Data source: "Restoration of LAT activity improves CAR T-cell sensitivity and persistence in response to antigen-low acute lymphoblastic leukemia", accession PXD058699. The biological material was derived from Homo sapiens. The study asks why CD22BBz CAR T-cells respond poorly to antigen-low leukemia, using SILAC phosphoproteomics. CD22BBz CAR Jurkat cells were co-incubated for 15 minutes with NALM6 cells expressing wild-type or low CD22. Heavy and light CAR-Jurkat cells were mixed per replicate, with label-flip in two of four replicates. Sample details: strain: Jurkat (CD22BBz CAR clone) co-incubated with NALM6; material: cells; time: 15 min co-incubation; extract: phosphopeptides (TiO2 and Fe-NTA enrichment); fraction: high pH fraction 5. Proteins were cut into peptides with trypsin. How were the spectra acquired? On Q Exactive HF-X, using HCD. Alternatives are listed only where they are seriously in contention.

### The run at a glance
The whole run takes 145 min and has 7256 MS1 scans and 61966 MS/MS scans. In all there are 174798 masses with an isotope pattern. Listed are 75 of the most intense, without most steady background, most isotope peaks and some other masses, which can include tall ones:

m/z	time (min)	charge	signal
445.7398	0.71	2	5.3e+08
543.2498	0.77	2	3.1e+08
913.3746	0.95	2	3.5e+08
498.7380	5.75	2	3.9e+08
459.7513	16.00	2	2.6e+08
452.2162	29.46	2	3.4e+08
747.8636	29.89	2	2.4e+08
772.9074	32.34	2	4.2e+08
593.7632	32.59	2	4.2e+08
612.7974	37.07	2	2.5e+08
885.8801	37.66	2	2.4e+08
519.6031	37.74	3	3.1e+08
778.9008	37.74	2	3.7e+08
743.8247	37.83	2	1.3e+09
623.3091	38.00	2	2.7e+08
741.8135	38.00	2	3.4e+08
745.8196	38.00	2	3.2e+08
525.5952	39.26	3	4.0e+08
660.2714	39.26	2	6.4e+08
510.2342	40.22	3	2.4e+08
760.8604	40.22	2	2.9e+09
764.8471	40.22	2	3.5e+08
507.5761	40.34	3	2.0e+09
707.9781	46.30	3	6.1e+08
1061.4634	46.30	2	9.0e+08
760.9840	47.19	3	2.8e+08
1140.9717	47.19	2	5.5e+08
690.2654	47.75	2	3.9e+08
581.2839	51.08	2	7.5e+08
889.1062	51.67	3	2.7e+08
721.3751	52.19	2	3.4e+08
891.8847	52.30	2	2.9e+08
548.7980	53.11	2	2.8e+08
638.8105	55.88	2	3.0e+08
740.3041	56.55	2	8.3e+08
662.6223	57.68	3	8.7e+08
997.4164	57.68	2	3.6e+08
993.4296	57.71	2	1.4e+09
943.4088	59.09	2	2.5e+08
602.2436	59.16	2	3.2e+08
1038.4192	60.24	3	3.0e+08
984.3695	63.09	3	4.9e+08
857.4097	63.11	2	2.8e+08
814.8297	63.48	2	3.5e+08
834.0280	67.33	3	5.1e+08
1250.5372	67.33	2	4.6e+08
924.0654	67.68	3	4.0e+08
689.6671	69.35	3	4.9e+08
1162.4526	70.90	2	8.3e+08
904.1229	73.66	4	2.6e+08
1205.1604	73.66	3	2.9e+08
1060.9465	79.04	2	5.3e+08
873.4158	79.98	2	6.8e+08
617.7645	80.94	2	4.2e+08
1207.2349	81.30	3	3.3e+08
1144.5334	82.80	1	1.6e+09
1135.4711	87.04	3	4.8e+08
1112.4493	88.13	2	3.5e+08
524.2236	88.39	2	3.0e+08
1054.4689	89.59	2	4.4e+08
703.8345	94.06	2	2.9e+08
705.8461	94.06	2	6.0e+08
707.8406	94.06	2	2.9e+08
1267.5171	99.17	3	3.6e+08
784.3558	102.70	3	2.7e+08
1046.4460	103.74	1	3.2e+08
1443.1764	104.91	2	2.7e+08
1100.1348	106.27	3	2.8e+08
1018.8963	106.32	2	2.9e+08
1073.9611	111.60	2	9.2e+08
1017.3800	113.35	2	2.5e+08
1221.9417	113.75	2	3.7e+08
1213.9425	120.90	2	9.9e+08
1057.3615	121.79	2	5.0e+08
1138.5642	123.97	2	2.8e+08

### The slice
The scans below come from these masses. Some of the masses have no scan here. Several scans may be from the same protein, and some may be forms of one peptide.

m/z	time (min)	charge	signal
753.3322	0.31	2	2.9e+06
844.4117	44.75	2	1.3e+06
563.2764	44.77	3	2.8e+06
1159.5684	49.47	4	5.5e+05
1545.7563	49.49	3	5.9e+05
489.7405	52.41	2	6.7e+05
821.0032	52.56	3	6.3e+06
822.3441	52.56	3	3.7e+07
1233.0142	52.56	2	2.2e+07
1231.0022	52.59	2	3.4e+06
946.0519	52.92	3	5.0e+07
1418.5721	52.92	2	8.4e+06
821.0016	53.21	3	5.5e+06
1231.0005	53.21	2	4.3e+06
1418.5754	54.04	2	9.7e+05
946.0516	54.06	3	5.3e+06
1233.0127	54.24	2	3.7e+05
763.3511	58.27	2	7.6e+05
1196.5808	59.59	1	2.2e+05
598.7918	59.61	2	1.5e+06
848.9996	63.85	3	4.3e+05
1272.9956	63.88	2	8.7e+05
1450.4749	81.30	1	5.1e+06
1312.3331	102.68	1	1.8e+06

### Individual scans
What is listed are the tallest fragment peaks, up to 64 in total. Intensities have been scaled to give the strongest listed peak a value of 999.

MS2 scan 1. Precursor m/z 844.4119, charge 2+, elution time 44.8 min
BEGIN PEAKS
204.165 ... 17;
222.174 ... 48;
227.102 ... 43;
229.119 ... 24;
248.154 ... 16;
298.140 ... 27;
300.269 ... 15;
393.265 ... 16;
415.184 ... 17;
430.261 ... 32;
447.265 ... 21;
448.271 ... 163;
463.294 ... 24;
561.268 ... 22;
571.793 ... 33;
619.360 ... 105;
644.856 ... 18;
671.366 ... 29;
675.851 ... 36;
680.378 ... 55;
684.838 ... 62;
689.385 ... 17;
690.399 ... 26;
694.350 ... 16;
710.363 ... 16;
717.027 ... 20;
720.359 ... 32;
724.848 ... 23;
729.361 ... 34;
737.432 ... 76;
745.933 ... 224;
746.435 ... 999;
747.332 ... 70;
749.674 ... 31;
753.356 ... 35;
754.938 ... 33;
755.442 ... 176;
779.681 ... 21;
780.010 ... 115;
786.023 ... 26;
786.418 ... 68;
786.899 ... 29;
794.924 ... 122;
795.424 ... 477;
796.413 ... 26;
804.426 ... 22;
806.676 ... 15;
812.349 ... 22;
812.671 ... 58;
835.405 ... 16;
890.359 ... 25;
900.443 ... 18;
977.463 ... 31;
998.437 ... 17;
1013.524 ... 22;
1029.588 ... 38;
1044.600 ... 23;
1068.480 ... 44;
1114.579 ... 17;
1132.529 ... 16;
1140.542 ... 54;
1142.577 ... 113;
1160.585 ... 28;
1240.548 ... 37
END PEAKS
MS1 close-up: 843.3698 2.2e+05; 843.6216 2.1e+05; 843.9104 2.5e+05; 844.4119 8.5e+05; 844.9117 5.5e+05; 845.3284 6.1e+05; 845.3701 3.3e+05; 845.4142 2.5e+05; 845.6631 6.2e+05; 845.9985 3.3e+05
Marked peaks: 204.165 [y2-H2O]; 222.174 [y2]; 298.140 [internal-PEA]; 430.261 [y4-H2O]; 448.271 [y4]; 561.268 [b4-H3PO4]; 571.793 [b9-H3PO4^2]; 684.838 [b11-H3PO4^2]; 690.399 [y6]; 720.359 [b12-H3PO4^2]; 795.424 [parent-H3PO4^2]; 835.405 [parent-H2O^2]; 900.443 [b7-H3PO4]; 998.437 [b7]; 1013.524 [b8-H3PO4]; 1029.588 [y9]; 1142.577 [b9-H3PO4]; 1240.548 [b9]
Candidate peptides:
* R(+6.02)S(+79.97)R(+6.02)S(+79.97)PLELEPEAK(+4.03) (99%)
Source protein: DNA damage-binding protein 2 (DDB2, Q92466)

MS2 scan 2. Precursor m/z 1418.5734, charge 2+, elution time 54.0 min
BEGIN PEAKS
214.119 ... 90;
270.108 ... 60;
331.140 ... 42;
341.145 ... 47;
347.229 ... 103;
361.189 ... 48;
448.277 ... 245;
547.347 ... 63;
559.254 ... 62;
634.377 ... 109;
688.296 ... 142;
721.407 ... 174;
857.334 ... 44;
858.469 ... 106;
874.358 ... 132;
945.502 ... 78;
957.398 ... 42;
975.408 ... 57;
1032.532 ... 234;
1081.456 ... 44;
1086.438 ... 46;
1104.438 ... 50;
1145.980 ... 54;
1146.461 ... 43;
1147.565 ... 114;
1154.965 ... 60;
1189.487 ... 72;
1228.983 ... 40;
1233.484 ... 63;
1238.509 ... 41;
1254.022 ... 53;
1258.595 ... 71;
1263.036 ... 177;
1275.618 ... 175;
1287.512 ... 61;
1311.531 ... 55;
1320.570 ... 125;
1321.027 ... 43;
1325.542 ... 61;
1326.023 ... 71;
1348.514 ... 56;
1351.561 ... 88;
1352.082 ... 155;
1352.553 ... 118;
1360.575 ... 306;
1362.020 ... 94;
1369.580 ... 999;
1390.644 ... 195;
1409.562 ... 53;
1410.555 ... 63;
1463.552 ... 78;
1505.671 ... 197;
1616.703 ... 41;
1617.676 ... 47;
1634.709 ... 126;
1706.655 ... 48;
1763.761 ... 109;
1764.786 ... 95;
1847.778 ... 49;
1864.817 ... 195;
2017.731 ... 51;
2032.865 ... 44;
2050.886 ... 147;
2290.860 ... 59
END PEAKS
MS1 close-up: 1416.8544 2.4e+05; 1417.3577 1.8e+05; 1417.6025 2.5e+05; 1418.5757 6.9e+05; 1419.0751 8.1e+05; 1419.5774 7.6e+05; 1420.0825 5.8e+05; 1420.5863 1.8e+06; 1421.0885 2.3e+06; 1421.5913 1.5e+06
Marked peaks: 214.119 [b2]; 347.229 [y3]; 361.189 [b3]; 448.277 [y4]; 547.347 [y5]; 559.254 [b5-H3PO4]; 634.377 [y6]; 688.296 [b6-H3PO4]; 721.407 [y7]; 858.469 [y8]; 874.358 [b8-H3PO4]; 945.502 [y9]; 975.408 [b9-H3PO4]; 1032.532 [y10]; 1081.456 [y20-H2O^2]; 1104.438 [b10-H3PO4]; 1145.980 [y21-H2O^2]; 1146.461 [y21-NH3^2]; 1147.565 [y11]; 1189.487 [y22-H3PO4^2]; 1233.484 [b11-H3PO4]; 1258.595 [y12-NH3]; 1263.036 [y23-H3PO4^2]; 1275.618 [y12]; 1348.514 [b12-H3PO4]; 1369.580 [parent-H3PO4^2]; 1390.644 [y13]; 1409.562 [parent-H2O^2]; 1463.552 [b13-H3PO4]; 1505.671 [y14]; 1616.703 [y15-H2O]; 1617.676 [y15-NH3]; 1634.709 [y15]; 1763.761 [y16]; 1847.778 [y17-NH3]; 1864.817 [y17]; 2032.865 [y19-H2O]; 2050.886 [y19]
Candidate peptides:
* VNFS(+79.97)EEGETEEDDQDSSHSSVTTVK (90%)
* VNFSEEGET(+79.97)EEDDQDSSHSSVTTVK (5%)
The doubt is over which residue is modified.
Source protein: Torsin-1A-interacting protein 1 (TOR1AIP1, Q5JTV8)

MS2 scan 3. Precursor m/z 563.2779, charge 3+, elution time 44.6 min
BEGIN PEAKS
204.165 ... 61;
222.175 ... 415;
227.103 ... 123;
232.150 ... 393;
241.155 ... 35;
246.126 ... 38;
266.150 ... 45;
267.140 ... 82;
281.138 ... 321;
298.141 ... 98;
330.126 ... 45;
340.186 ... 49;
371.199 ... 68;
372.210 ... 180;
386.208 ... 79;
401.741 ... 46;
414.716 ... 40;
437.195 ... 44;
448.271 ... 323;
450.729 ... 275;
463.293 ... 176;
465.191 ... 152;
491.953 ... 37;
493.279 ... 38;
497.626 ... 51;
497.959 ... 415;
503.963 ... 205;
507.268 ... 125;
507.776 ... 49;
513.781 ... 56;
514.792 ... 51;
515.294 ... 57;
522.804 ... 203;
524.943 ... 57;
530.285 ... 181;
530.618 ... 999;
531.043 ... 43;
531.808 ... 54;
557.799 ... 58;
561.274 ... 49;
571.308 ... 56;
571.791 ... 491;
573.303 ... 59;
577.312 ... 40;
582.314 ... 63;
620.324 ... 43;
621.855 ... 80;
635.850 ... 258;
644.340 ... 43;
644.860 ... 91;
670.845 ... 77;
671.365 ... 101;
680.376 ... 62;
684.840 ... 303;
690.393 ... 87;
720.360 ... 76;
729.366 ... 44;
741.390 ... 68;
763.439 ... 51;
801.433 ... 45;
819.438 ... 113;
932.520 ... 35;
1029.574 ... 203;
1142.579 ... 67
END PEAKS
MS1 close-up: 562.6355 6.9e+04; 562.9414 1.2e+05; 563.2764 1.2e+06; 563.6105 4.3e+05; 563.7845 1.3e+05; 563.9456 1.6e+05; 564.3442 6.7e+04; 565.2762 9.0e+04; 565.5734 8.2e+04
Same neutral mass as scan 1, at another charge and at about the same time. Recurring here: that scan's y2, y4, y6 and y9.
Marked peaks: 204.165 [y2-H2O]; 222.175 [y2]; 227.103 [internal-EP]; 232.150 [b2-H3PO4]; 281.138 [b4-H3PO4^2]; 298.141 [internal-PEA]; 330.126 [b2]; 340.186 [internal-PLE]; 386.208 [b6-H3PO4^2]; 448.271 [y4]; 450.729 [b7-H3PO4^2]; 507.268 [b8-H3PO4^2]; 515.294 [y9^2]; 530.618 [parent-H3PO4^3]; 561.274 [b4-H3PO4]; 571.791 [b9-H3PO4^2]; 577.312 [y5]; 582.314 [internal-PLELE]; 620.324 [b10-H3PO4^2]; 670.845 [y11-H2O^2]; 684.840 [b11-H3PO4^2]; 690.393 [y6]; 720.360 [b12-H3PO4^2]; 801.433 [y7-H2O]; 819.438 [y7]; 932.520 [y8]; 1029.574 [y9]; 1142.579 [b9-H3PO4]
Candidate peptides:
* R(+6.02)S(+79.97)R(+6.02)S(+79.97)PLELEPEAK(+4.03) (99%)
Source protein: DNA damage-binding protein 2 (DDB2, Q92466)

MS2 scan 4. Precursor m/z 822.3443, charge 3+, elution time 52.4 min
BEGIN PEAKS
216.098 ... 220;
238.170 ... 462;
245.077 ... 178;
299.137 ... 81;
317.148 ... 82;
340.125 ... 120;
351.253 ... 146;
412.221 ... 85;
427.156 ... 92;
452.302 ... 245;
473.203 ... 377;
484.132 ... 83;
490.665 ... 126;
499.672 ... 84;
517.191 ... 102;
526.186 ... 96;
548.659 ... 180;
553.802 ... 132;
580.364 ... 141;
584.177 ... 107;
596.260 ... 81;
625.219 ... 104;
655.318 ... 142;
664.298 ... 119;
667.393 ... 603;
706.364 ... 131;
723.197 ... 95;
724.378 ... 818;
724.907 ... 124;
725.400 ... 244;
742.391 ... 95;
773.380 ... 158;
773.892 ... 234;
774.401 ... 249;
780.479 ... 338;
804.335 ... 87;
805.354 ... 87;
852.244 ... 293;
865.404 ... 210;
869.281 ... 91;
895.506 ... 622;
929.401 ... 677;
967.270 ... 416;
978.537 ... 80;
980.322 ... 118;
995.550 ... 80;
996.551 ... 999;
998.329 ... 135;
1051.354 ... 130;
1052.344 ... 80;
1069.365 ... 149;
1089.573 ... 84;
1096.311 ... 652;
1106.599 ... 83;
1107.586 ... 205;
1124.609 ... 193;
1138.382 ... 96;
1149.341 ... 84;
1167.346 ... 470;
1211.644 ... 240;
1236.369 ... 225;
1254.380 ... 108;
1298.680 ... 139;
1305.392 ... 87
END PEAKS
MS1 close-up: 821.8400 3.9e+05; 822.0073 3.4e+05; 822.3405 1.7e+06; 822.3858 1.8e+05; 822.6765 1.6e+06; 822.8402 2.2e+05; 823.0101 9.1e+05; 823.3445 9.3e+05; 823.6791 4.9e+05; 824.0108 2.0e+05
Marked peaks: 216.098 [internal-SQ]; 238.170 [y2]; 245.077 [internal-ED]; 299.137 [internal-SQT-H2O]; 317.148 [internal-SQT]; 340.125 [b3]; 351.253 [y3]; 427.156 [b4]; 452.302 [y4]; 484.132 [b8^2]; 499.672 [b9-H3PO4^2]; 548.659 [b9^2]; 553.802 [y10-H2O^2]; 580.364 [y5]; 584.177 [b10^2]; 625.219 [b6-H3PO4]; 667.393 [y6]; 723.197 [b6]; 780.479 [y7]; 852.244 [b7]; 895.506 [y8]; 967.270 [b8]; 978.537 [y9-H2O]; 996.551 [y9]; 998.329 [b9-H3PO4]; 1069.365 [b10-H3PO4]; 1096.311 [b9]; 1106.599 [y10-H2O]; 1107.586 [y10-NH3]; 1124.609 [y10]; 1149.341 [b10-H2O]; 1167.346 [b10]; 1211.644 [y11]; 1236.369 [b11-H2O]; 1254.380 [b11]; 1298.680 [y12]
Candidate peptides:
* DSHSS(+79.97)EEDEASSQTDLSQTISK(+4.03) (80%)
* DSHS(+79.97)SEEDEASSQTDLSQTISK(+4.03) (15%)
The doubt is over which residue is modified.
Source protein: Torsin-1A-interacting protein 1 (TOR1AIP1, Q5JTV8)

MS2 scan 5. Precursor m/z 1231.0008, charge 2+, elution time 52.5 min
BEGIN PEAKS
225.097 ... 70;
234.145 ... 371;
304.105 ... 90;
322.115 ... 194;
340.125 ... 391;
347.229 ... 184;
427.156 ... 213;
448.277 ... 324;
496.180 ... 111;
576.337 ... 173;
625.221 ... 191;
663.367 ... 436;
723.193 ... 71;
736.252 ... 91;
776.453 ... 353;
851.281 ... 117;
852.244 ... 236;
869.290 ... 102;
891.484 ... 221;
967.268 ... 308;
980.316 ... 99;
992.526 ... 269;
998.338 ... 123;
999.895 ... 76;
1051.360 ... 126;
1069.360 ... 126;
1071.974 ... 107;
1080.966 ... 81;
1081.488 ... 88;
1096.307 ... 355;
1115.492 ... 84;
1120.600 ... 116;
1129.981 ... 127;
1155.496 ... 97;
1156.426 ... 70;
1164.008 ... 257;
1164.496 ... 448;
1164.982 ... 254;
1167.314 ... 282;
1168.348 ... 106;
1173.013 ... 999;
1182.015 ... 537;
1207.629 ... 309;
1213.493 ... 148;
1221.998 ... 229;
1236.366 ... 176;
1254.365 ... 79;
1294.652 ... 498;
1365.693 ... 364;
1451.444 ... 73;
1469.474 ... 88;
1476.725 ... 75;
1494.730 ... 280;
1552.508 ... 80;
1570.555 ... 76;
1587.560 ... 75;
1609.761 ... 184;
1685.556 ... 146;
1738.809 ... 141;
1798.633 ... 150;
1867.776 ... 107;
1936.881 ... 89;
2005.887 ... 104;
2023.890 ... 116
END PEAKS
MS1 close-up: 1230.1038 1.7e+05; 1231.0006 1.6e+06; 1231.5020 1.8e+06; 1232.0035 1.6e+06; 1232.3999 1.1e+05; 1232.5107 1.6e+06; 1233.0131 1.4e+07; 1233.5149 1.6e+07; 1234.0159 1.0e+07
Marked peaks: 225.097 [internal-SH]; 234.145 [y2]; 322.115 [b3-H2O]; 340.125 [b3]; 347.229 [y3]; 427.156 [b4]; 448.277 [y4]; 496.180 [b5-H3PO4]; 576.337 [y5]; 625.221 [b6-H3PO4]; 663.367 [y6]; 723.193 [b6]; 776.453 [y7]; 852.244 [b7]; 869.290 [b8-H3PO4]; 891.484 [y8]; 967.268 [b8]; 992.526 [y9]; 998.338 [b9-H3PO4]; 1069.360 [b10-H3PO4]; 1080.966 [y20-H3PO4^2]; 1096.307 [b9]; 1120.600 [y10]; 1129.981 [y20^2]; 1164.496 [y21-H2O^2]; 1164.982 [y21-NH3^2]; 1182.015 [parent-H3PO4^2]; 1207.629 [y11]; 1221.998 [parent-H2O^2]; 1236.366 [b11-H2O]; 1254.365 [b11]; 1294.652 [y12]; 1365.693 [y13]; 1451.444 [b13-H2O]; 1469.474 [b13]; 1476.725 [y14-H2O]; 1494.730 [y14]; 1552.508 [b14-H2O]; 1587.560 [b15-H3PO4]; 1609.761 [y15]; 1685.556 [b15]; 1738.809 [y16]; 1798.633 [b16]; 1936.881 [y18-H3PO4]; 2023.890 [y19-H3PO4]
Candidate peptides:
* DSHSS(+79.97)EEDEASSQTDLSQTISK (90%)
* DSHS(+79.97)SEEDEASSQTDLSQTISK (5%)
The doubt is over which residue is modified.
Source protein: Torsin-1A-interacting protein 1 (TOR1AIP1, Q5JTV8)

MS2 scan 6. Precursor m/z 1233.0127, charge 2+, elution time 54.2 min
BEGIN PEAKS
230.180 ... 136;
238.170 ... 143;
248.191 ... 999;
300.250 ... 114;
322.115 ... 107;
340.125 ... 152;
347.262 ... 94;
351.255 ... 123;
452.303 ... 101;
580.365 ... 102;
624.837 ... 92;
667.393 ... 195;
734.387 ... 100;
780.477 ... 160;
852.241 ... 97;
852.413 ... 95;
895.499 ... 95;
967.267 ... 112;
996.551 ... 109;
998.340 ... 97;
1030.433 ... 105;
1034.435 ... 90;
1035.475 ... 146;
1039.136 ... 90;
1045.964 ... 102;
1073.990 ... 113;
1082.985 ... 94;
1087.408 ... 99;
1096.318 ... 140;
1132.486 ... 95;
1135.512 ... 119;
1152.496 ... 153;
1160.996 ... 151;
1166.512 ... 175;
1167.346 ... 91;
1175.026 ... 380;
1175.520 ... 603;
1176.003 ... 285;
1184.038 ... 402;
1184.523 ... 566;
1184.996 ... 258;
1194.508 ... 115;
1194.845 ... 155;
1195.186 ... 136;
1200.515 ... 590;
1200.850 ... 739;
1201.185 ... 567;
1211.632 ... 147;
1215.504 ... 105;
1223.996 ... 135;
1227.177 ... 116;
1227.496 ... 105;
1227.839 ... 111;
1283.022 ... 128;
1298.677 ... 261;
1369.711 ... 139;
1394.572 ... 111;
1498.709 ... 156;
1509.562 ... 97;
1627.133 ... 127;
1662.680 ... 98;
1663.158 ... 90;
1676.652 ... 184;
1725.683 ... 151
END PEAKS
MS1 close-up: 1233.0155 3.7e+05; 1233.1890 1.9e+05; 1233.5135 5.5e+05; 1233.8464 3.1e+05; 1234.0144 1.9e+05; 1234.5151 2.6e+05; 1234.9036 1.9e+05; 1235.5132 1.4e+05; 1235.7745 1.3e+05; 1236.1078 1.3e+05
Relative to scan 5, this peptide measures about 4.02 Da heavier. The peaks in common include that scan's b3, b7, b8 and b9. Shifted by that mass: that scan's y2 to 238.170, y3 to 351.255, y4 to 452.303, y5 to 580.365, y6 to 667.393.
Marked peaks: 238.170 [y2]; 322.115 [b3-H2O]; 340.125 [b3]; 351.255 [y3]; 452.303 [y4]; 580.365 [y5]; 667.393 [y6]; 780.477 [y7]; 852.241 [b7]; 895.499 [y8]; 967.267 [b8]; 996.551 [y9]; 998.340 [b9-H3PO4]; 1082.985 [y20-H3PO4^2]; 1096.318 [b9]; 1167.346 [b10]; 1211.632 [y11]; 1223.996 [parent-H2O^2]; 1298.677 [y12]; 1369.711 [y13]
Candidate peptides:
* DSHS(+79.97)SEEDEASSQTDLSQTISK(+4.03) (70%)
* DSHSS(+79.97)EEDEASSQTDLSQTISK(+4.03) (25%)
The doubt is over which residue is modified.
Source protein: Torsin-1A-interacting protein 1 (TOR1AIP1, Q5JTV8)

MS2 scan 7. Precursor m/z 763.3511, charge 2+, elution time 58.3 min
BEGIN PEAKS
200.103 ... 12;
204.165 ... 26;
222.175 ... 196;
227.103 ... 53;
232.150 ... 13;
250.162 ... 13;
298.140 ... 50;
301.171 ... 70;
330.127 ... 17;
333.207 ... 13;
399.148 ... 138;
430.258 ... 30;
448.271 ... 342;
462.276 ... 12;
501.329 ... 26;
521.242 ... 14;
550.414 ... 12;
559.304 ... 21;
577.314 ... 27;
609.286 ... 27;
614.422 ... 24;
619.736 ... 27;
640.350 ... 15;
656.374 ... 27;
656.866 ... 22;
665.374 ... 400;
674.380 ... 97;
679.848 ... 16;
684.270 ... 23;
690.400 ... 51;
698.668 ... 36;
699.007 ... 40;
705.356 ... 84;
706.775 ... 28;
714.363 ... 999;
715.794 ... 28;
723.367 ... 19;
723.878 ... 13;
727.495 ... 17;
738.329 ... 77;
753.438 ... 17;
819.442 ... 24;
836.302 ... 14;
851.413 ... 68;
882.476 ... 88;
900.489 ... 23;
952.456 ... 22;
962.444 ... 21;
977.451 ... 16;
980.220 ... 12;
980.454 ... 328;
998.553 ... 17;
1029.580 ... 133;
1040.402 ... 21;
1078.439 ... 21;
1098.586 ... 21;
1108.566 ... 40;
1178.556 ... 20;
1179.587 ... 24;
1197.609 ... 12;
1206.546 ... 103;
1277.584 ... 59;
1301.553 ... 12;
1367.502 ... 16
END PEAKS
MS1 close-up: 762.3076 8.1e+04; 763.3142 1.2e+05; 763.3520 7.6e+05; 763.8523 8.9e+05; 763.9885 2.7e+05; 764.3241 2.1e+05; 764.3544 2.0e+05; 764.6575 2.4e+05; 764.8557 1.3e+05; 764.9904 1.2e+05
Against scan 1, the neutral mass is about 162.12 Da lighter. Shared peaks include that scan's y2, y4, y6 and y9. Moved by the same mass: scan 1's b7 to 836.302 (b6 here), b9 to 1078.439 (b8 here).
Marked peaks: 204.165 [y2-H2O]; 222.175 [y2]; 227.103 [internal-EP]; 232.150 [b2-H3PO4]; 298.140 [internal-PEA]; 330.127 [b2]; 333.207 [y3-H2O]; 399.148 [b3-H3PO4]; 430.258 [y4-H2O]; 448.271 [y4]; 559.304 [y5-H2O]; 577.314 [y5]; 609.286 [b5-H3PO4]; 679.848 [y11^2]; 690.400 [y6]; 714.363 [parent-H3PO4^2]; 738.329 [b6-H3PO4]; 819.442 [y7]; 836.302 [b6]; 851.413 [b7-H3PO4]; 980.454 [b8-H3PO4]; 1029.580 [y9]; 1078.439 [b8]; 1178.556 [y10-H2O]; 1206.546 [b10-H3PO4]; 1277.584 [b11-H3PO4]
Candidate peptides:
* S(+79.97)R(+6.02)S(+79.97)PLELEPEAK(+4.03) (99%)
Source protein: DNA damage-binding protein 2 (DDB2, Q92466)

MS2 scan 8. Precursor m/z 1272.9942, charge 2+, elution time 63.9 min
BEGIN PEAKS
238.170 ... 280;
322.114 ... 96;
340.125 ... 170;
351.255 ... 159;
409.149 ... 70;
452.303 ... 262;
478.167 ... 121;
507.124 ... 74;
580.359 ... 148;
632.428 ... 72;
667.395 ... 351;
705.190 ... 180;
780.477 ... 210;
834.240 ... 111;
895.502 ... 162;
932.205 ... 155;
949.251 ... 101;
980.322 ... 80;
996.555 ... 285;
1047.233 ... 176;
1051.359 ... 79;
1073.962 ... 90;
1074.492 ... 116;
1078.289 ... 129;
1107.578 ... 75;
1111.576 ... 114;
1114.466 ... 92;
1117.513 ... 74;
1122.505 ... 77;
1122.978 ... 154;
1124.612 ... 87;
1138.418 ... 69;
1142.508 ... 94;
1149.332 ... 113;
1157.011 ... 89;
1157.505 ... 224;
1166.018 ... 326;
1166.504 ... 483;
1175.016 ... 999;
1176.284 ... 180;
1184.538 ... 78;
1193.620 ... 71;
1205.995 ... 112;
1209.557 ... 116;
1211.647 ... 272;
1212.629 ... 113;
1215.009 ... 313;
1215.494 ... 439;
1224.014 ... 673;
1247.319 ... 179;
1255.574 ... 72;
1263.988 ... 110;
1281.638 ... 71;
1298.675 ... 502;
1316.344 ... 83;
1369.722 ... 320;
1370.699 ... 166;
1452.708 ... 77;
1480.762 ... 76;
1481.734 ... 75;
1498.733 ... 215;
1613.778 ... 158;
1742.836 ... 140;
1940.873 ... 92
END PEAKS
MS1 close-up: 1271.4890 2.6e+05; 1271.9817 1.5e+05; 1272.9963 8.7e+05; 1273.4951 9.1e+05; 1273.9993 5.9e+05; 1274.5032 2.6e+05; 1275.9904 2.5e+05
Marked peaks: 238.170 [y2]; 322.114 [b3-H2O]; 340.125 [b3]; 351.255 [y3]; 409.149 [b4-H3PO4]; 452.303 [y4]; 507.124 [b4]; 580.359 [y5]; 667.395 [y6]; 705.190 [b6-H3PO4]; 780.477 [y7]; 834.240 [b7-H3PO4]; 895.502 [y8]; 932.205 [b7]; 949.251 [b8-H3PO4]; 996.555 [y9]; 1047.233 [b8]; 1078.289 [b9-H3PO4]; 1107.578 [y10-NH3]; 1122.978 [y20-H3PO4^2]; 1124.612 [y10]; 1149.332 [b10-H3PO4]; 1166.504 [y21-H3PO4^2]; 1176.284 [b9]; 1193.620 [y11-H2O]; 1211.647 [y11]; 1215.494 [y21^2]; 1224.014 [parent-H3PO4^2]; 1247.319 [b10]; 1263.988 [parent-H2O^2]; 1281.638 [y12-NH3]; 1298.675 [y12]; 1316.344 [b11-H2O]; 1369.722 [y13]; 1480.762 [y14-H2O]; 1481.734 [y14-NH3]; 1498.733 [y14]; 1613.778 [y15]; 1742.836 [y16]; 1940.873 [y18-H3PO4]
Candidate peptides:
* DSHS(+79.97)S(+79.97)EEDEASSQTDLSQTISK(+4.03) (98%)
Source protein: Torsin-1A-interacting protein 1 (TOR1AIP1, Q5JTV8)

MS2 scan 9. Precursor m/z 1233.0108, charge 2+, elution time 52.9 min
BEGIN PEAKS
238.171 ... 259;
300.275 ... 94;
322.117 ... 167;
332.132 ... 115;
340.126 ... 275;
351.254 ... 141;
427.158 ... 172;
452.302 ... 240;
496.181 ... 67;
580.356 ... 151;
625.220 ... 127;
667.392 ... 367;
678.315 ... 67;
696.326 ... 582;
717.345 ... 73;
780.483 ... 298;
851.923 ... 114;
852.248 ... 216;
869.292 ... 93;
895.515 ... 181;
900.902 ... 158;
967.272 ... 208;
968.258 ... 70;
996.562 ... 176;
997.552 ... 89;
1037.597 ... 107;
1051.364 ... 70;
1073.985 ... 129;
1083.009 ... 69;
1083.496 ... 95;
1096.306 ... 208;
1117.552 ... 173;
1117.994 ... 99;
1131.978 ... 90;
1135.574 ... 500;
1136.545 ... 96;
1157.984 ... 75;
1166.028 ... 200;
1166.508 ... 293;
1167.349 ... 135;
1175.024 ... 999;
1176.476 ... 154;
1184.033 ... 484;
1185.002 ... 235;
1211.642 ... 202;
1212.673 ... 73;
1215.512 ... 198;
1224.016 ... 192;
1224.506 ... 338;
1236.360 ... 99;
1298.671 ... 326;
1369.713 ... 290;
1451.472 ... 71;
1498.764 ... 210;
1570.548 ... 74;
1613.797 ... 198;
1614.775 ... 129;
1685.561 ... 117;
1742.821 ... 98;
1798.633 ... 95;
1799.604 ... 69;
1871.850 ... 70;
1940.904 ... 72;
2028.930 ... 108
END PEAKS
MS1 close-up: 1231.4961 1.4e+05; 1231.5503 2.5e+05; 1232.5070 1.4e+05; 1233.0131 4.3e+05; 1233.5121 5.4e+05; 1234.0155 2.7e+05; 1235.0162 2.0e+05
Against scan 8, the neutral mass is about 79.97 Da lighter. Recurring here: scan 8's y8, y9, y11, y12, y13, y14, y15 and y16. Moved by the same mass: that scan's b4 to 427.158, b7 to 852.248, b8 to 967.272, b9 to 1096.306, b10 to 1167.349.
Marked peaks: 238.171 [y2]; 322.117 [b3-H2O]; 340.126 [b3]; 351.254 [y3]; 427.158 [b4]; 452.302 [y4]; 496.181 [b5-H3PO4]; 580.356 [y5]; 625.220 [b6-H3PO4]; 667.392 [y6]; 780.483 [y7]; 852.248 [b7]; 869.292 [b8-H3PO4]; 895.515 [y8]; 967.272 [b8]; 996.562 [y9]; 1083.009 [y20-H3PO4^2]; 1096.306 [b9]; 1131.978 [y20^2]; 1166.508 [y21-H2O^2]; 1167.349 [b10]; 1184.033 [parent-H3PO4^2]; 1211.642 [y11]; 1224.016 [parent-H2O^2]; 1224.506 [parent-NH3^2]; 1236.360 [b11-H2O]; 1298.671 [y12]; 1369.713 [y13]; 1451.472 [b13-H2O]; 1498.764 [y14]; 1570.548 [b14]; 1613.797 [y15]; 1685.561 [b15]; 1742.821 [y16]; 1798.633 [b16]; 1871.850 [y17]; 1940.904 [y18-H3PO4]
Candidate peptides:
* DSHSS(+79.97)EEDEASSQTDLSQTISK(+4.03) (95%)
Source protein: Torsin-1A-interacting protein 1 (TOR1AIP1, Q5JTV8)

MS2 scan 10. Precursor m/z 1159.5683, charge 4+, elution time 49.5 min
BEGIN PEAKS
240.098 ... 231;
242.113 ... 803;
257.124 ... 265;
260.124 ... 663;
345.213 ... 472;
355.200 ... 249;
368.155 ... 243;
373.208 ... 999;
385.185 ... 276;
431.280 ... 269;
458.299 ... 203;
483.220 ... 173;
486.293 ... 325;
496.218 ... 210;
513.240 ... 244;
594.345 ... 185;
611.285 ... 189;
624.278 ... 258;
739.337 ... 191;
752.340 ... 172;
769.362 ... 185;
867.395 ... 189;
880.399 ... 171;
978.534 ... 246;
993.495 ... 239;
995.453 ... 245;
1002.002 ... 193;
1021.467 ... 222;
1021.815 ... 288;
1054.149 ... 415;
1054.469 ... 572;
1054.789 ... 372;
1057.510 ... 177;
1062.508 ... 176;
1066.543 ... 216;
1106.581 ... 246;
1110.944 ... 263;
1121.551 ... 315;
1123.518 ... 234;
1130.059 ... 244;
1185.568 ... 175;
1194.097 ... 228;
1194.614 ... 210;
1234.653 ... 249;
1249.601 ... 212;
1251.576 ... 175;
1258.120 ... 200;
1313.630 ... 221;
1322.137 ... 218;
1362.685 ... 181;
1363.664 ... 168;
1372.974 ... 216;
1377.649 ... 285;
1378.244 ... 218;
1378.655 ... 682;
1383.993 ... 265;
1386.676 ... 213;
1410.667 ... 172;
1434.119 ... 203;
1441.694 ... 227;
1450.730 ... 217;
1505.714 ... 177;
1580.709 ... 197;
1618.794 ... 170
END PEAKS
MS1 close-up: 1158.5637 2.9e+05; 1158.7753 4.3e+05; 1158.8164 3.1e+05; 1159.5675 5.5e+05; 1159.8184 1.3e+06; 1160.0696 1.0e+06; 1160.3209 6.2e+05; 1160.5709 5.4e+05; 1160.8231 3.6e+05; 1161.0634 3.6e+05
Marked peaks: 242.113 [b3-H2O]; 257.124 [internal-QQ]; 260.124 [b3]; 345.213 [a4]; 355.200 [b4-H2O]; 373.208 [b4]; 385.185 [internal-QQQ]; 431.280 [y3]; 458.299 [a5]; 483.220 [internal-PEQQ]; 486.293 [b5]; 513.240 [internal-QQQQ]; 594.345 [y4]; 739.337 [internal-PEQQQQ]; 978.534 [y7]; 993.495 [y15-NH3^2]; 1002.002 [y15^2]; 1057.510 [y16-NH3^2]; 1106.581 [y8]; 1121.551 [y17-NH3^2]; 1130.059 [y17^2]; 1185.568 [y18-NH3^2]; 1194.097 [y18^2]; 1234.653 [y9]; 1249.601 [y19-NH3^2]; 1258.120 [y19^2]; 1313.630 [y20-NH3^2]; 1322.137 [y20^2]; 1362.685 [y10]; 1377.649 [y21-NH3^2]; 1383.993 [y32^3]; 1441.694 [y22-NH3^2]; 1505.714 [y23-NH3^2]; 1618.794 [y12]
Candidate peptides:
* STAILPEQQQQQQQQQQQQQQQQQQQQQQQQQQYHIR(+6.02) (90%)
Source protein: Mediator of RNA polymerase II transcription subunit 12 (MED12, Q93074)

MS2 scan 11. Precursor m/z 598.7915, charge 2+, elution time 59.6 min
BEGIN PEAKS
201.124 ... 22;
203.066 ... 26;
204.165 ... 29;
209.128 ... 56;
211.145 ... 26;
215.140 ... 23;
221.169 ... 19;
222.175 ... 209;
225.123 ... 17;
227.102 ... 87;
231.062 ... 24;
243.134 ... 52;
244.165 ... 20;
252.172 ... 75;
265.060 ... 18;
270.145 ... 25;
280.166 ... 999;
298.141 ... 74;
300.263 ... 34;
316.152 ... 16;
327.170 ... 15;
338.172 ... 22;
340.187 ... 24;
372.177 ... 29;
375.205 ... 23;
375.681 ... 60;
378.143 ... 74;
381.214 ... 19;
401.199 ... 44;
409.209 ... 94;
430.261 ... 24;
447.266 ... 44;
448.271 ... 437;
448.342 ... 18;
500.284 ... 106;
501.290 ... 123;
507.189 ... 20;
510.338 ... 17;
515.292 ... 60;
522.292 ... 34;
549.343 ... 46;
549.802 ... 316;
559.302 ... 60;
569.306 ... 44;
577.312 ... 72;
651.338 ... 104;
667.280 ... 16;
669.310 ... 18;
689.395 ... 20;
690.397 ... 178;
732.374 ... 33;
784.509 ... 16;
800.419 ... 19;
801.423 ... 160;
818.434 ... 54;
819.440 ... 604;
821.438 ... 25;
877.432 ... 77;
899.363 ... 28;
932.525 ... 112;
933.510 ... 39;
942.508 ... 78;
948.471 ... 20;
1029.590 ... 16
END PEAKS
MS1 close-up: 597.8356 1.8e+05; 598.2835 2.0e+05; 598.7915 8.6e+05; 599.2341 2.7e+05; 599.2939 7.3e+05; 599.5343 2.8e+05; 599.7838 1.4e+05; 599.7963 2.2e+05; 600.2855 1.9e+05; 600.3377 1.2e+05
Relative to scan 7, the neutral mass is about 329.12 Da lighter. The peaks in common include scan 7's y2, y4, y5, y6 and y7. Shifted by that mass, divided by the ion's charge: scan 7's b6 to 507.189 (b4 here), y11^2 to 515.292 (y9^2 here).
Marked peaks: 204.165 [y2-H2O]; 211.145 [internal-PL]; 215.140 [internal-LE-CO]; 222.175 [y2]; 225.123 [internal-LE-H2O]; 227.102 [internal-EP]; 243.134 [internal-LE]; 265.060 [b2]; 280.166 [b3-H3PO4]; 298.141 [internal-PEA]; 340.187 [internal-PLE]; 372.177 [internal-ELE]; 378.143 [b3]; 409.209 [b4-H3PO4]; 430.261 [y4-H2O]; 448.271 [y4]; 507.189 [b4]; 515.292 [y9^2]; 522.292 [b5-H3PO4]; 549.802 [parent-H3PO4^2]; 559.302 [y5-H2O]; 577.312 [y5]; 651.338 [b6-H3PO4]; 690.397 [y6]; 801.423 [y7-H2O]; 819.440 [y7]; 877.432 [b8-H3PO4]; 932.525 [y8]; 948.471 [b9-H3PO4]
Candidate peptides:
* S(+79.97)PLELEPEAK(+4.03) (99%)
Source protein: DNA damage-binding protein 2 (DDB2, Q92466)

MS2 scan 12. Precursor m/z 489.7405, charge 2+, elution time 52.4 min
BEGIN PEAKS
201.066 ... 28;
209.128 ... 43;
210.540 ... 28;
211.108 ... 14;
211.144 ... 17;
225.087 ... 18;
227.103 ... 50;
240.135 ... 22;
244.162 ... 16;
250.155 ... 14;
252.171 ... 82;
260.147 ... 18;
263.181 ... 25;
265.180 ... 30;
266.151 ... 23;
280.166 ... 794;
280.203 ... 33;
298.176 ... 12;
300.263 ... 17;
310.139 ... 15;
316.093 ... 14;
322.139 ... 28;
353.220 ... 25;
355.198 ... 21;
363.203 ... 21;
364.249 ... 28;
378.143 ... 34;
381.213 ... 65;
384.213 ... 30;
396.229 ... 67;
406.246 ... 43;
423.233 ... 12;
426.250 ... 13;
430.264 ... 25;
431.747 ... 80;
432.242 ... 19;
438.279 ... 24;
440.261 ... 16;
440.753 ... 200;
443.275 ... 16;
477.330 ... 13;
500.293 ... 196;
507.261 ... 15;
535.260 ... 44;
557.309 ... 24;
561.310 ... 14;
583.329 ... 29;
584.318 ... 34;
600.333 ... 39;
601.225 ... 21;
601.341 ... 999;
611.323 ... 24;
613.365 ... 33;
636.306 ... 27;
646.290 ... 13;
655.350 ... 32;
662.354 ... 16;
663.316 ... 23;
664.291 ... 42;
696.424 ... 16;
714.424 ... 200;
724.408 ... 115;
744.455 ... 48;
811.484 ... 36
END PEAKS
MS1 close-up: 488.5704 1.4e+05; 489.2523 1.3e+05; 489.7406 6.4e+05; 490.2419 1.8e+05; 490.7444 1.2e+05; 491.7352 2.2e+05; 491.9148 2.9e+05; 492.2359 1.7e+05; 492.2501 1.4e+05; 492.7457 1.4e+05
Marked peaks: 211.144 [internal-PL]; 263.181 [y2-NH3]; 280.166 [b3-H3PO4]; 280.203 [y2]; 322.139 [internal-TGY]; 378.143 [b3]; 381.213 [b4-H3PO4]; 406.246 [y7^2]; 426.250 [y3-NH3]; 440.753 [parent-H3PO4^2]; 443.275 [y3]; 500.293 [y4]; 583.329 [y5-H2O]; 584.318 [y5-NH3]; 601.341 [y5]; 696.424 [y6-H2O]; 714.424 [y6]; 811.484 [y7]
Candidate peptides:
* S(+79.97)PLTGYVR(+6.02) (99%)
Source protein: High mobility group protein 20A (HMG20A, Q9NP66)

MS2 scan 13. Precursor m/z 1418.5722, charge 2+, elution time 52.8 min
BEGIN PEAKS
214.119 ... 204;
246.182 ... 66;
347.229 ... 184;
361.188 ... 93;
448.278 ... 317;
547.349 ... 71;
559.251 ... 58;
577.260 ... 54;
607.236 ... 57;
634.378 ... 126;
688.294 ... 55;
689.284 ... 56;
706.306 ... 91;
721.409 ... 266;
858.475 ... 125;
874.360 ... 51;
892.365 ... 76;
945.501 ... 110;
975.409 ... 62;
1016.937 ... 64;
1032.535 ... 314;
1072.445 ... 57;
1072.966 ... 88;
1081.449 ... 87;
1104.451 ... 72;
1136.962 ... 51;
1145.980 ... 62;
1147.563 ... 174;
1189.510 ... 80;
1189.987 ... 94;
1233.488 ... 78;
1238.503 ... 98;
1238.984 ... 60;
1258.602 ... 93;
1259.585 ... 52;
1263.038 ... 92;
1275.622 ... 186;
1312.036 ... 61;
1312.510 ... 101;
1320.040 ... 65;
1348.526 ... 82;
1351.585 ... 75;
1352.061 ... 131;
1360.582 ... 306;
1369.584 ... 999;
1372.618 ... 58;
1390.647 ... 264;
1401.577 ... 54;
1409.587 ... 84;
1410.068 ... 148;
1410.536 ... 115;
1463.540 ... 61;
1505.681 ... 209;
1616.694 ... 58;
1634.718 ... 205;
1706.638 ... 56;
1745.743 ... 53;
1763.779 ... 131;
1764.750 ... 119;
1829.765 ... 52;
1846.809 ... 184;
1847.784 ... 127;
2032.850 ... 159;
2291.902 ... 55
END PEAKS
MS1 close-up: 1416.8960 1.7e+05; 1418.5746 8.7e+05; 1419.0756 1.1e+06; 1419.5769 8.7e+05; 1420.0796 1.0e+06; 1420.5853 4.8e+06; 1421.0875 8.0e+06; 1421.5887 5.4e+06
The same precursor as scan 2. A modification may sit on another residue here, which would move the fragments between the two sites. The peaks in common include that scan's y9, y10, y11, y12, y13, y14, y15 and y16.
Marked peaks: 214.119 [b2]; 246.182 [y2]; 347.229 [y3]; 361.188 [b3]; 448.278 [y4]; 547.349 [y5]; 559.251 [b5-H2O]; 577.260 [b5]; 634.378 [y6]; 688.294 [b6-H2O]; 689.284 [b6-NH3]; 706.306 [b6]; 721.409 [y7]; 858.475 [y8]; 874.360 [b8-H2O]; 892.365 [b8]; 945.501 [y9]; 975.409 [b9-H3PO4]; 1016.937 [y19-H3PO4^2]; 1032.535 [y10]; 1081.449 [y20-H3PO4^2]; 1104.451 [b10-H3PO4]; 1145.980 [y21-H3PO4^2]; 1147.563 [y11]; 1189.510 [y22-H3PO4^2]; 1233.488 [b11-H3PO4]; 1258.602 [y12-NH3]; 1263.038 [y23-H3PO4^2]; 1275.622 [y12]; 1320.040 [y24-H3PO4^2]; 1348.526 [b12-H3PO4]; 1369.584 [parent-H3PO4^2]; 1390.647 [y13]; 1410.068 [parent-NH3^2]; 1463.540 [b13-H3PO4]; 1505.681 [y14]; 1616.694 [y15-H2O]; 1634.718 [y15]; 1706.638 [b15-H3PO4]; 1745.743 [y16-H2O]; 1763.779 [y16]; 1846.809 [y17-H3PO4]; 2032.850 [y19-H3PO4]
Candidate peptides:
* VNFSEEGET(+79.97)EEDDQDSSHSSVTTVK (99%)
Source protein: Torsin-1A-interacting protein 1 (TOR1AIP1, Q5JTV8)

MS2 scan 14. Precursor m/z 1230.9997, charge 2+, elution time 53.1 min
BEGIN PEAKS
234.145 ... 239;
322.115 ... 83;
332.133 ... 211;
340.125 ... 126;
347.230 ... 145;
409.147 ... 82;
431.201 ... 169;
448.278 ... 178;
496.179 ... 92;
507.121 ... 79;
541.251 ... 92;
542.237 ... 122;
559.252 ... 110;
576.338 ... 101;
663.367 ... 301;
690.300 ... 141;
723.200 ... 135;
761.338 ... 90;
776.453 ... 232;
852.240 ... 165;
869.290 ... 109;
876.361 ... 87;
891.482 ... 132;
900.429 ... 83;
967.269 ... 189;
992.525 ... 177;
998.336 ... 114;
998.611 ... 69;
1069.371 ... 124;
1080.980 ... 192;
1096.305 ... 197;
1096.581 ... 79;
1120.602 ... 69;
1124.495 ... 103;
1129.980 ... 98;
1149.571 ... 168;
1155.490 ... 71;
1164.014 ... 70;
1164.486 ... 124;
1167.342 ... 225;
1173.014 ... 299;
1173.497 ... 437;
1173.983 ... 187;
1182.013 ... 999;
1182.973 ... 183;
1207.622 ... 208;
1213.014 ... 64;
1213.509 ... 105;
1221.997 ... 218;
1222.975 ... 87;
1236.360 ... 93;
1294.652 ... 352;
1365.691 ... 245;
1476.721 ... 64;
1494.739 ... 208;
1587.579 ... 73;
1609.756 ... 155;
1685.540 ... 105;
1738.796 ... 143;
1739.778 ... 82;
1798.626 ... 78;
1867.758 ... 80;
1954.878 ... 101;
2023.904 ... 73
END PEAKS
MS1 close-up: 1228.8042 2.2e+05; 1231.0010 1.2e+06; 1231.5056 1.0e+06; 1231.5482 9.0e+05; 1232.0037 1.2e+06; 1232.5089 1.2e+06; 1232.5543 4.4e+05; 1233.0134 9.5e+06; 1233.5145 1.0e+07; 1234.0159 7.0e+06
The same precursor as scan 5. A modification may sit on another residue here, which would move the fragments between the two sites. Shared peaks include scan 5's y10, y11, y12, y13, y14, y15, y16 and y20^2.
Marked peaks: 234.145 [y2]; 322.115 [b3-H2O]; 340.125 [b3]; 347.230 [y3]; 409.147 [b4-H3PO4]; 448.278 [y4]; 496.179 [b5-H3PO4]; 507.121 [b4]; 576.338 [y5]; 663.367 [y6]; 723.200 [b6]; 776.453 [y7]; 852.240 [b7]; 869.290 [b8-H3PO4]; 891.482 [y8]; 967.269 [b8]; 992.525 [y9]; 998.336 [b9-H3PO4]; 1069.371 [b10-H3PO4]; 1080.980 [y20-H3PO4^2]; 1096.305 [b9]; 1120.602 [y10]; 1124.495 [y21-H3PO4^2]; 1129.980 [y20^2]; 1164.486 [y21-H2O^2]; 1167.342 [b10]; 1173.497 [y21^2]; 1182.013 [parent-H3PO4^2]; 1207.622 [y11]; 1221.997 [parent-H2O^2]; 1236.360 [b11-H2O]; 1294.652 [y12]; 1365.691 [y13]; 1476.721 [y14-H2O]; 1494.739 [y14]; 1587.579 [b15-H3PO4]; 1609.756 [y15]; 1685.540 [b15]; 1738.796 [y16]; 1798.626 [b16]; 1954.878 [y18]; 2023.904 [y19-H3PO4]
Candidate peptides:
* DSHS(+79.97)SEEDEASSQTDLSQTISK (95%)
Source protein: Torsin-1A-interacting protein 1 (TOR1AIP1, Q5JTV8)

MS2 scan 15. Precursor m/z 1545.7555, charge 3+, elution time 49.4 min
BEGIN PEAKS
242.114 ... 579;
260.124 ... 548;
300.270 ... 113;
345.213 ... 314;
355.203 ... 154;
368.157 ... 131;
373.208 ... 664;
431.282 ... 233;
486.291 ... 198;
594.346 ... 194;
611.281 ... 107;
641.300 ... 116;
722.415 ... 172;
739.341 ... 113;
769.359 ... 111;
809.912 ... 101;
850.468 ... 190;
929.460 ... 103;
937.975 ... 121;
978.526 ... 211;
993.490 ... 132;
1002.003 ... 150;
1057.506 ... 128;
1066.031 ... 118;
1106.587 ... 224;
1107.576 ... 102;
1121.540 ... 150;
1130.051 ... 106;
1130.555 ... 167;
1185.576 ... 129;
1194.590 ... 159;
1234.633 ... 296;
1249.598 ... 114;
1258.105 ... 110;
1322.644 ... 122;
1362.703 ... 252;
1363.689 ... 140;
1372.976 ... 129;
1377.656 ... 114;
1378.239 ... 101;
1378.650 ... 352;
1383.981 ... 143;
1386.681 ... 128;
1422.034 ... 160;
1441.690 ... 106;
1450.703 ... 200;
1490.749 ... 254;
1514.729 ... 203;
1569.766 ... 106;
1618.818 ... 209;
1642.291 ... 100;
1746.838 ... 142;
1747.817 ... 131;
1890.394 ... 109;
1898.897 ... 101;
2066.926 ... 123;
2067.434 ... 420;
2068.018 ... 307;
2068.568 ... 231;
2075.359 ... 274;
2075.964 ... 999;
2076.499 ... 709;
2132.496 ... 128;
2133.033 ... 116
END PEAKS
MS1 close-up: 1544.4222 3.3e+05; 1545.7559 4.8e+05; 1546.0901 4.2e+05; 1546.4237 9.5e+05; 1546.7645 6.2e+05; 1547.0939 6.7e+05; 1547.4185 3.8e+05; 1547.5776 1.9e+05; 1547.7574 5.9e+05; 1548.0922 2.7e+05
Same neutral mass as scan 10, at another charge and at about the same time. Shared peaks include that scan's y7, y8, y9, y10, y12, y15^2, y17^2 and y19^2.
Marked peaks: 242.114 [b3-H2O]; 260.124 [b3]; 345.213 [a4]; 355.203 [b4-H2O]; 373.208 [b4]; 431.282 [y3]; 486.291 [b5]; 594.346 [y4]; 611.281 [internal-PEQQQ]; 722.415 [y5]; 739.341 [internal-PEQQQQ]; 809.912 [y12^2]; 850.468 [y6]; 929.460 [y14-NH3^2]; 937.975 [y14^2]; 978.526 [y7]; 993.490 [y15-NH3^2]; 1002.003 [y15^2]; 1057.506 [y16-NH3^2]; 1066.031 [y16^2]; 1106.587 [y8]; 1121.540 [y17-NH3^2]; 1130.051 [y17^2]; 1130.555 [y17^2+i]; 1185.576 [y18-NH3^2]; 1234.633 [y9]; 1249.598 [y19-NH3^2]; 1258.105 [y19^2]; 1362.703 [y10]; 1377.656 [y21-NH3^2]; 1441.690 [y22-NH3^2]; 1490.749 [y11]; 1569.766 [y24-NH3^2]; 1618.818 [y12]; 1642.291 [y25^2]; 1746.838 [y13]
Candidate peptides:
* STAILPEQQQQQQQQQQQQQQQQQQQQQQQQQQYHIR(+6.02) (99%)
Source protein: Mediator of RNA polymerase II transcription subunit 12 (MED12, Q93074)

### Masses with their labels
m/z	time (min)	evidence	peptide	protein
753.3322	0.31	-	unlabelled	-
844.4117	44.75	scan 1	R(+6.02)S(+79.97)R(+6.02)S(+79.97)PLELEPEAK(+4.03)	DDB2
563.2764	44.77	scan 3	R(+6.02)S(+79.97)R(+6.02)S(+79.97)PLELEPEAK(+4.03)	DDB2
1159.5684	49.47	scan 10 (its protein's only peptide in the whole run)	STAILPEQQQQQQQQQQQQQQQQQQQQQQQQQQYHIR(+6.02)	MED12 (rests on one peptide)
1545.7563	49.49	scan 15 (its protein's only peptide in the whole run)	STAILPEQQQQQQQQQQQQQQQQQQQQQQQQQQYHIR(+6.02)	MED12 (rests on one peptide)
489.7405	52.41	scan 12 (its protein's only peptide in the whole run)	S(+79.97)PLTGYVR(+6.02)	HMG20A (rests on one peptide)
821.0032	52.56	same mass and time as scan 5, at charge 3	DSHSS(+79.97)EEDEASSQTDLSQTISK (site uncertain)	TOR1AIP1
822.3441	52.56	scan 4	DSHSS(+79.97)EEDEASSQTDLSQTISK(+4.03) (site uncertain)	TOR1AIP1
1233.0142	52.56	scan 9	DSHSS(+79.97)EEDEASSQTDLSQTISK(+4.03)	TOR1AIP1
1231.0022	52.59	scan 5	DSHSS(+79.97)EEDEASSQTDLSQTISK (site uncertain)	TOR1AIP1
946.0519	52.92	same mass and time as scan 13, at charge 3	VNFSEEGET(+79.97)EEDDQDSSHSSVTTVK	TOR1AIP1
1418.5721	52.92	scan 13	VNFSEEGET(+79.97)EEDDQDSSHSSVTTVK	TOR1AIP1
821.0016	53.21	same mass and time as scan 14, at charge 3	DSHS(+79.97)SEEDEASSQTDLSQTISK	TOR1AIP1
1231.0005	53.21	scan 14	DSHS(+79.97)SEEDEASSQTDLSQTISK	TOR1AIP1
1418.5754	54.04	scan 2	VNFS(+79.97)EEGETEEDDQDSSHSSVTTVK (site uncertain)	TOR1AIP1
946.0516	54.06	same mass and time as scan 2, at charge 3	VNFS(+79.97)EEGETEEDDQDSSHSSVTTVK (site uncertain)	TOR1AIP1
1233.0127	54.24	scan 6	DSHS(+79.97)SEEDEASSQTDLSQTISK(+4.03) (site uncertain)	TOR1AIP1
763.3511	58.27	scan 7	S(+79.97)R(+6.02)S(+79.97)PLELEPEAK(+4.03)	DDB2
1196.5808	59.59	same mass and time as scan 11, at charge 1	S(+79.97)PLELEPEAK(+4.03)	DDB2
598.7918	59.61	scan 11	S(+79.97)PLELEPEAK(+4.03)	DDB2
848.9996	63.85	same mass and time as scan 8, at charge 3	DSHS(+79.97)S(+79.97)EEDEASSQTDLSQTISK(+4.03)	TOR1AIP1
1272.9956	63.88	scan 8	DSHS(+79.97)S(+79.97)EEDEASSQTDLSQTISK(+4.03)	TOR1AIP1
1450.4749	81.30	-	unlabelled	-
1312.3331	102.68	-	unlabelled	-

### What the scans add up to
- Scans 1, 3, 7 and 11: 3 peptides of DNA damage-binding protein 2 (DDB2, Q92466). These scans cover residues 23-35 of its 427 residues.
- Scans 2, 4, 5, 6, 8, 9, 13 and 14: 2 peptides of Torsin-1A-interacting protein 1 (TOR1AIP1, Q5JTV8). These scans cover residues 153-174 and 212-236 of its 583 residues.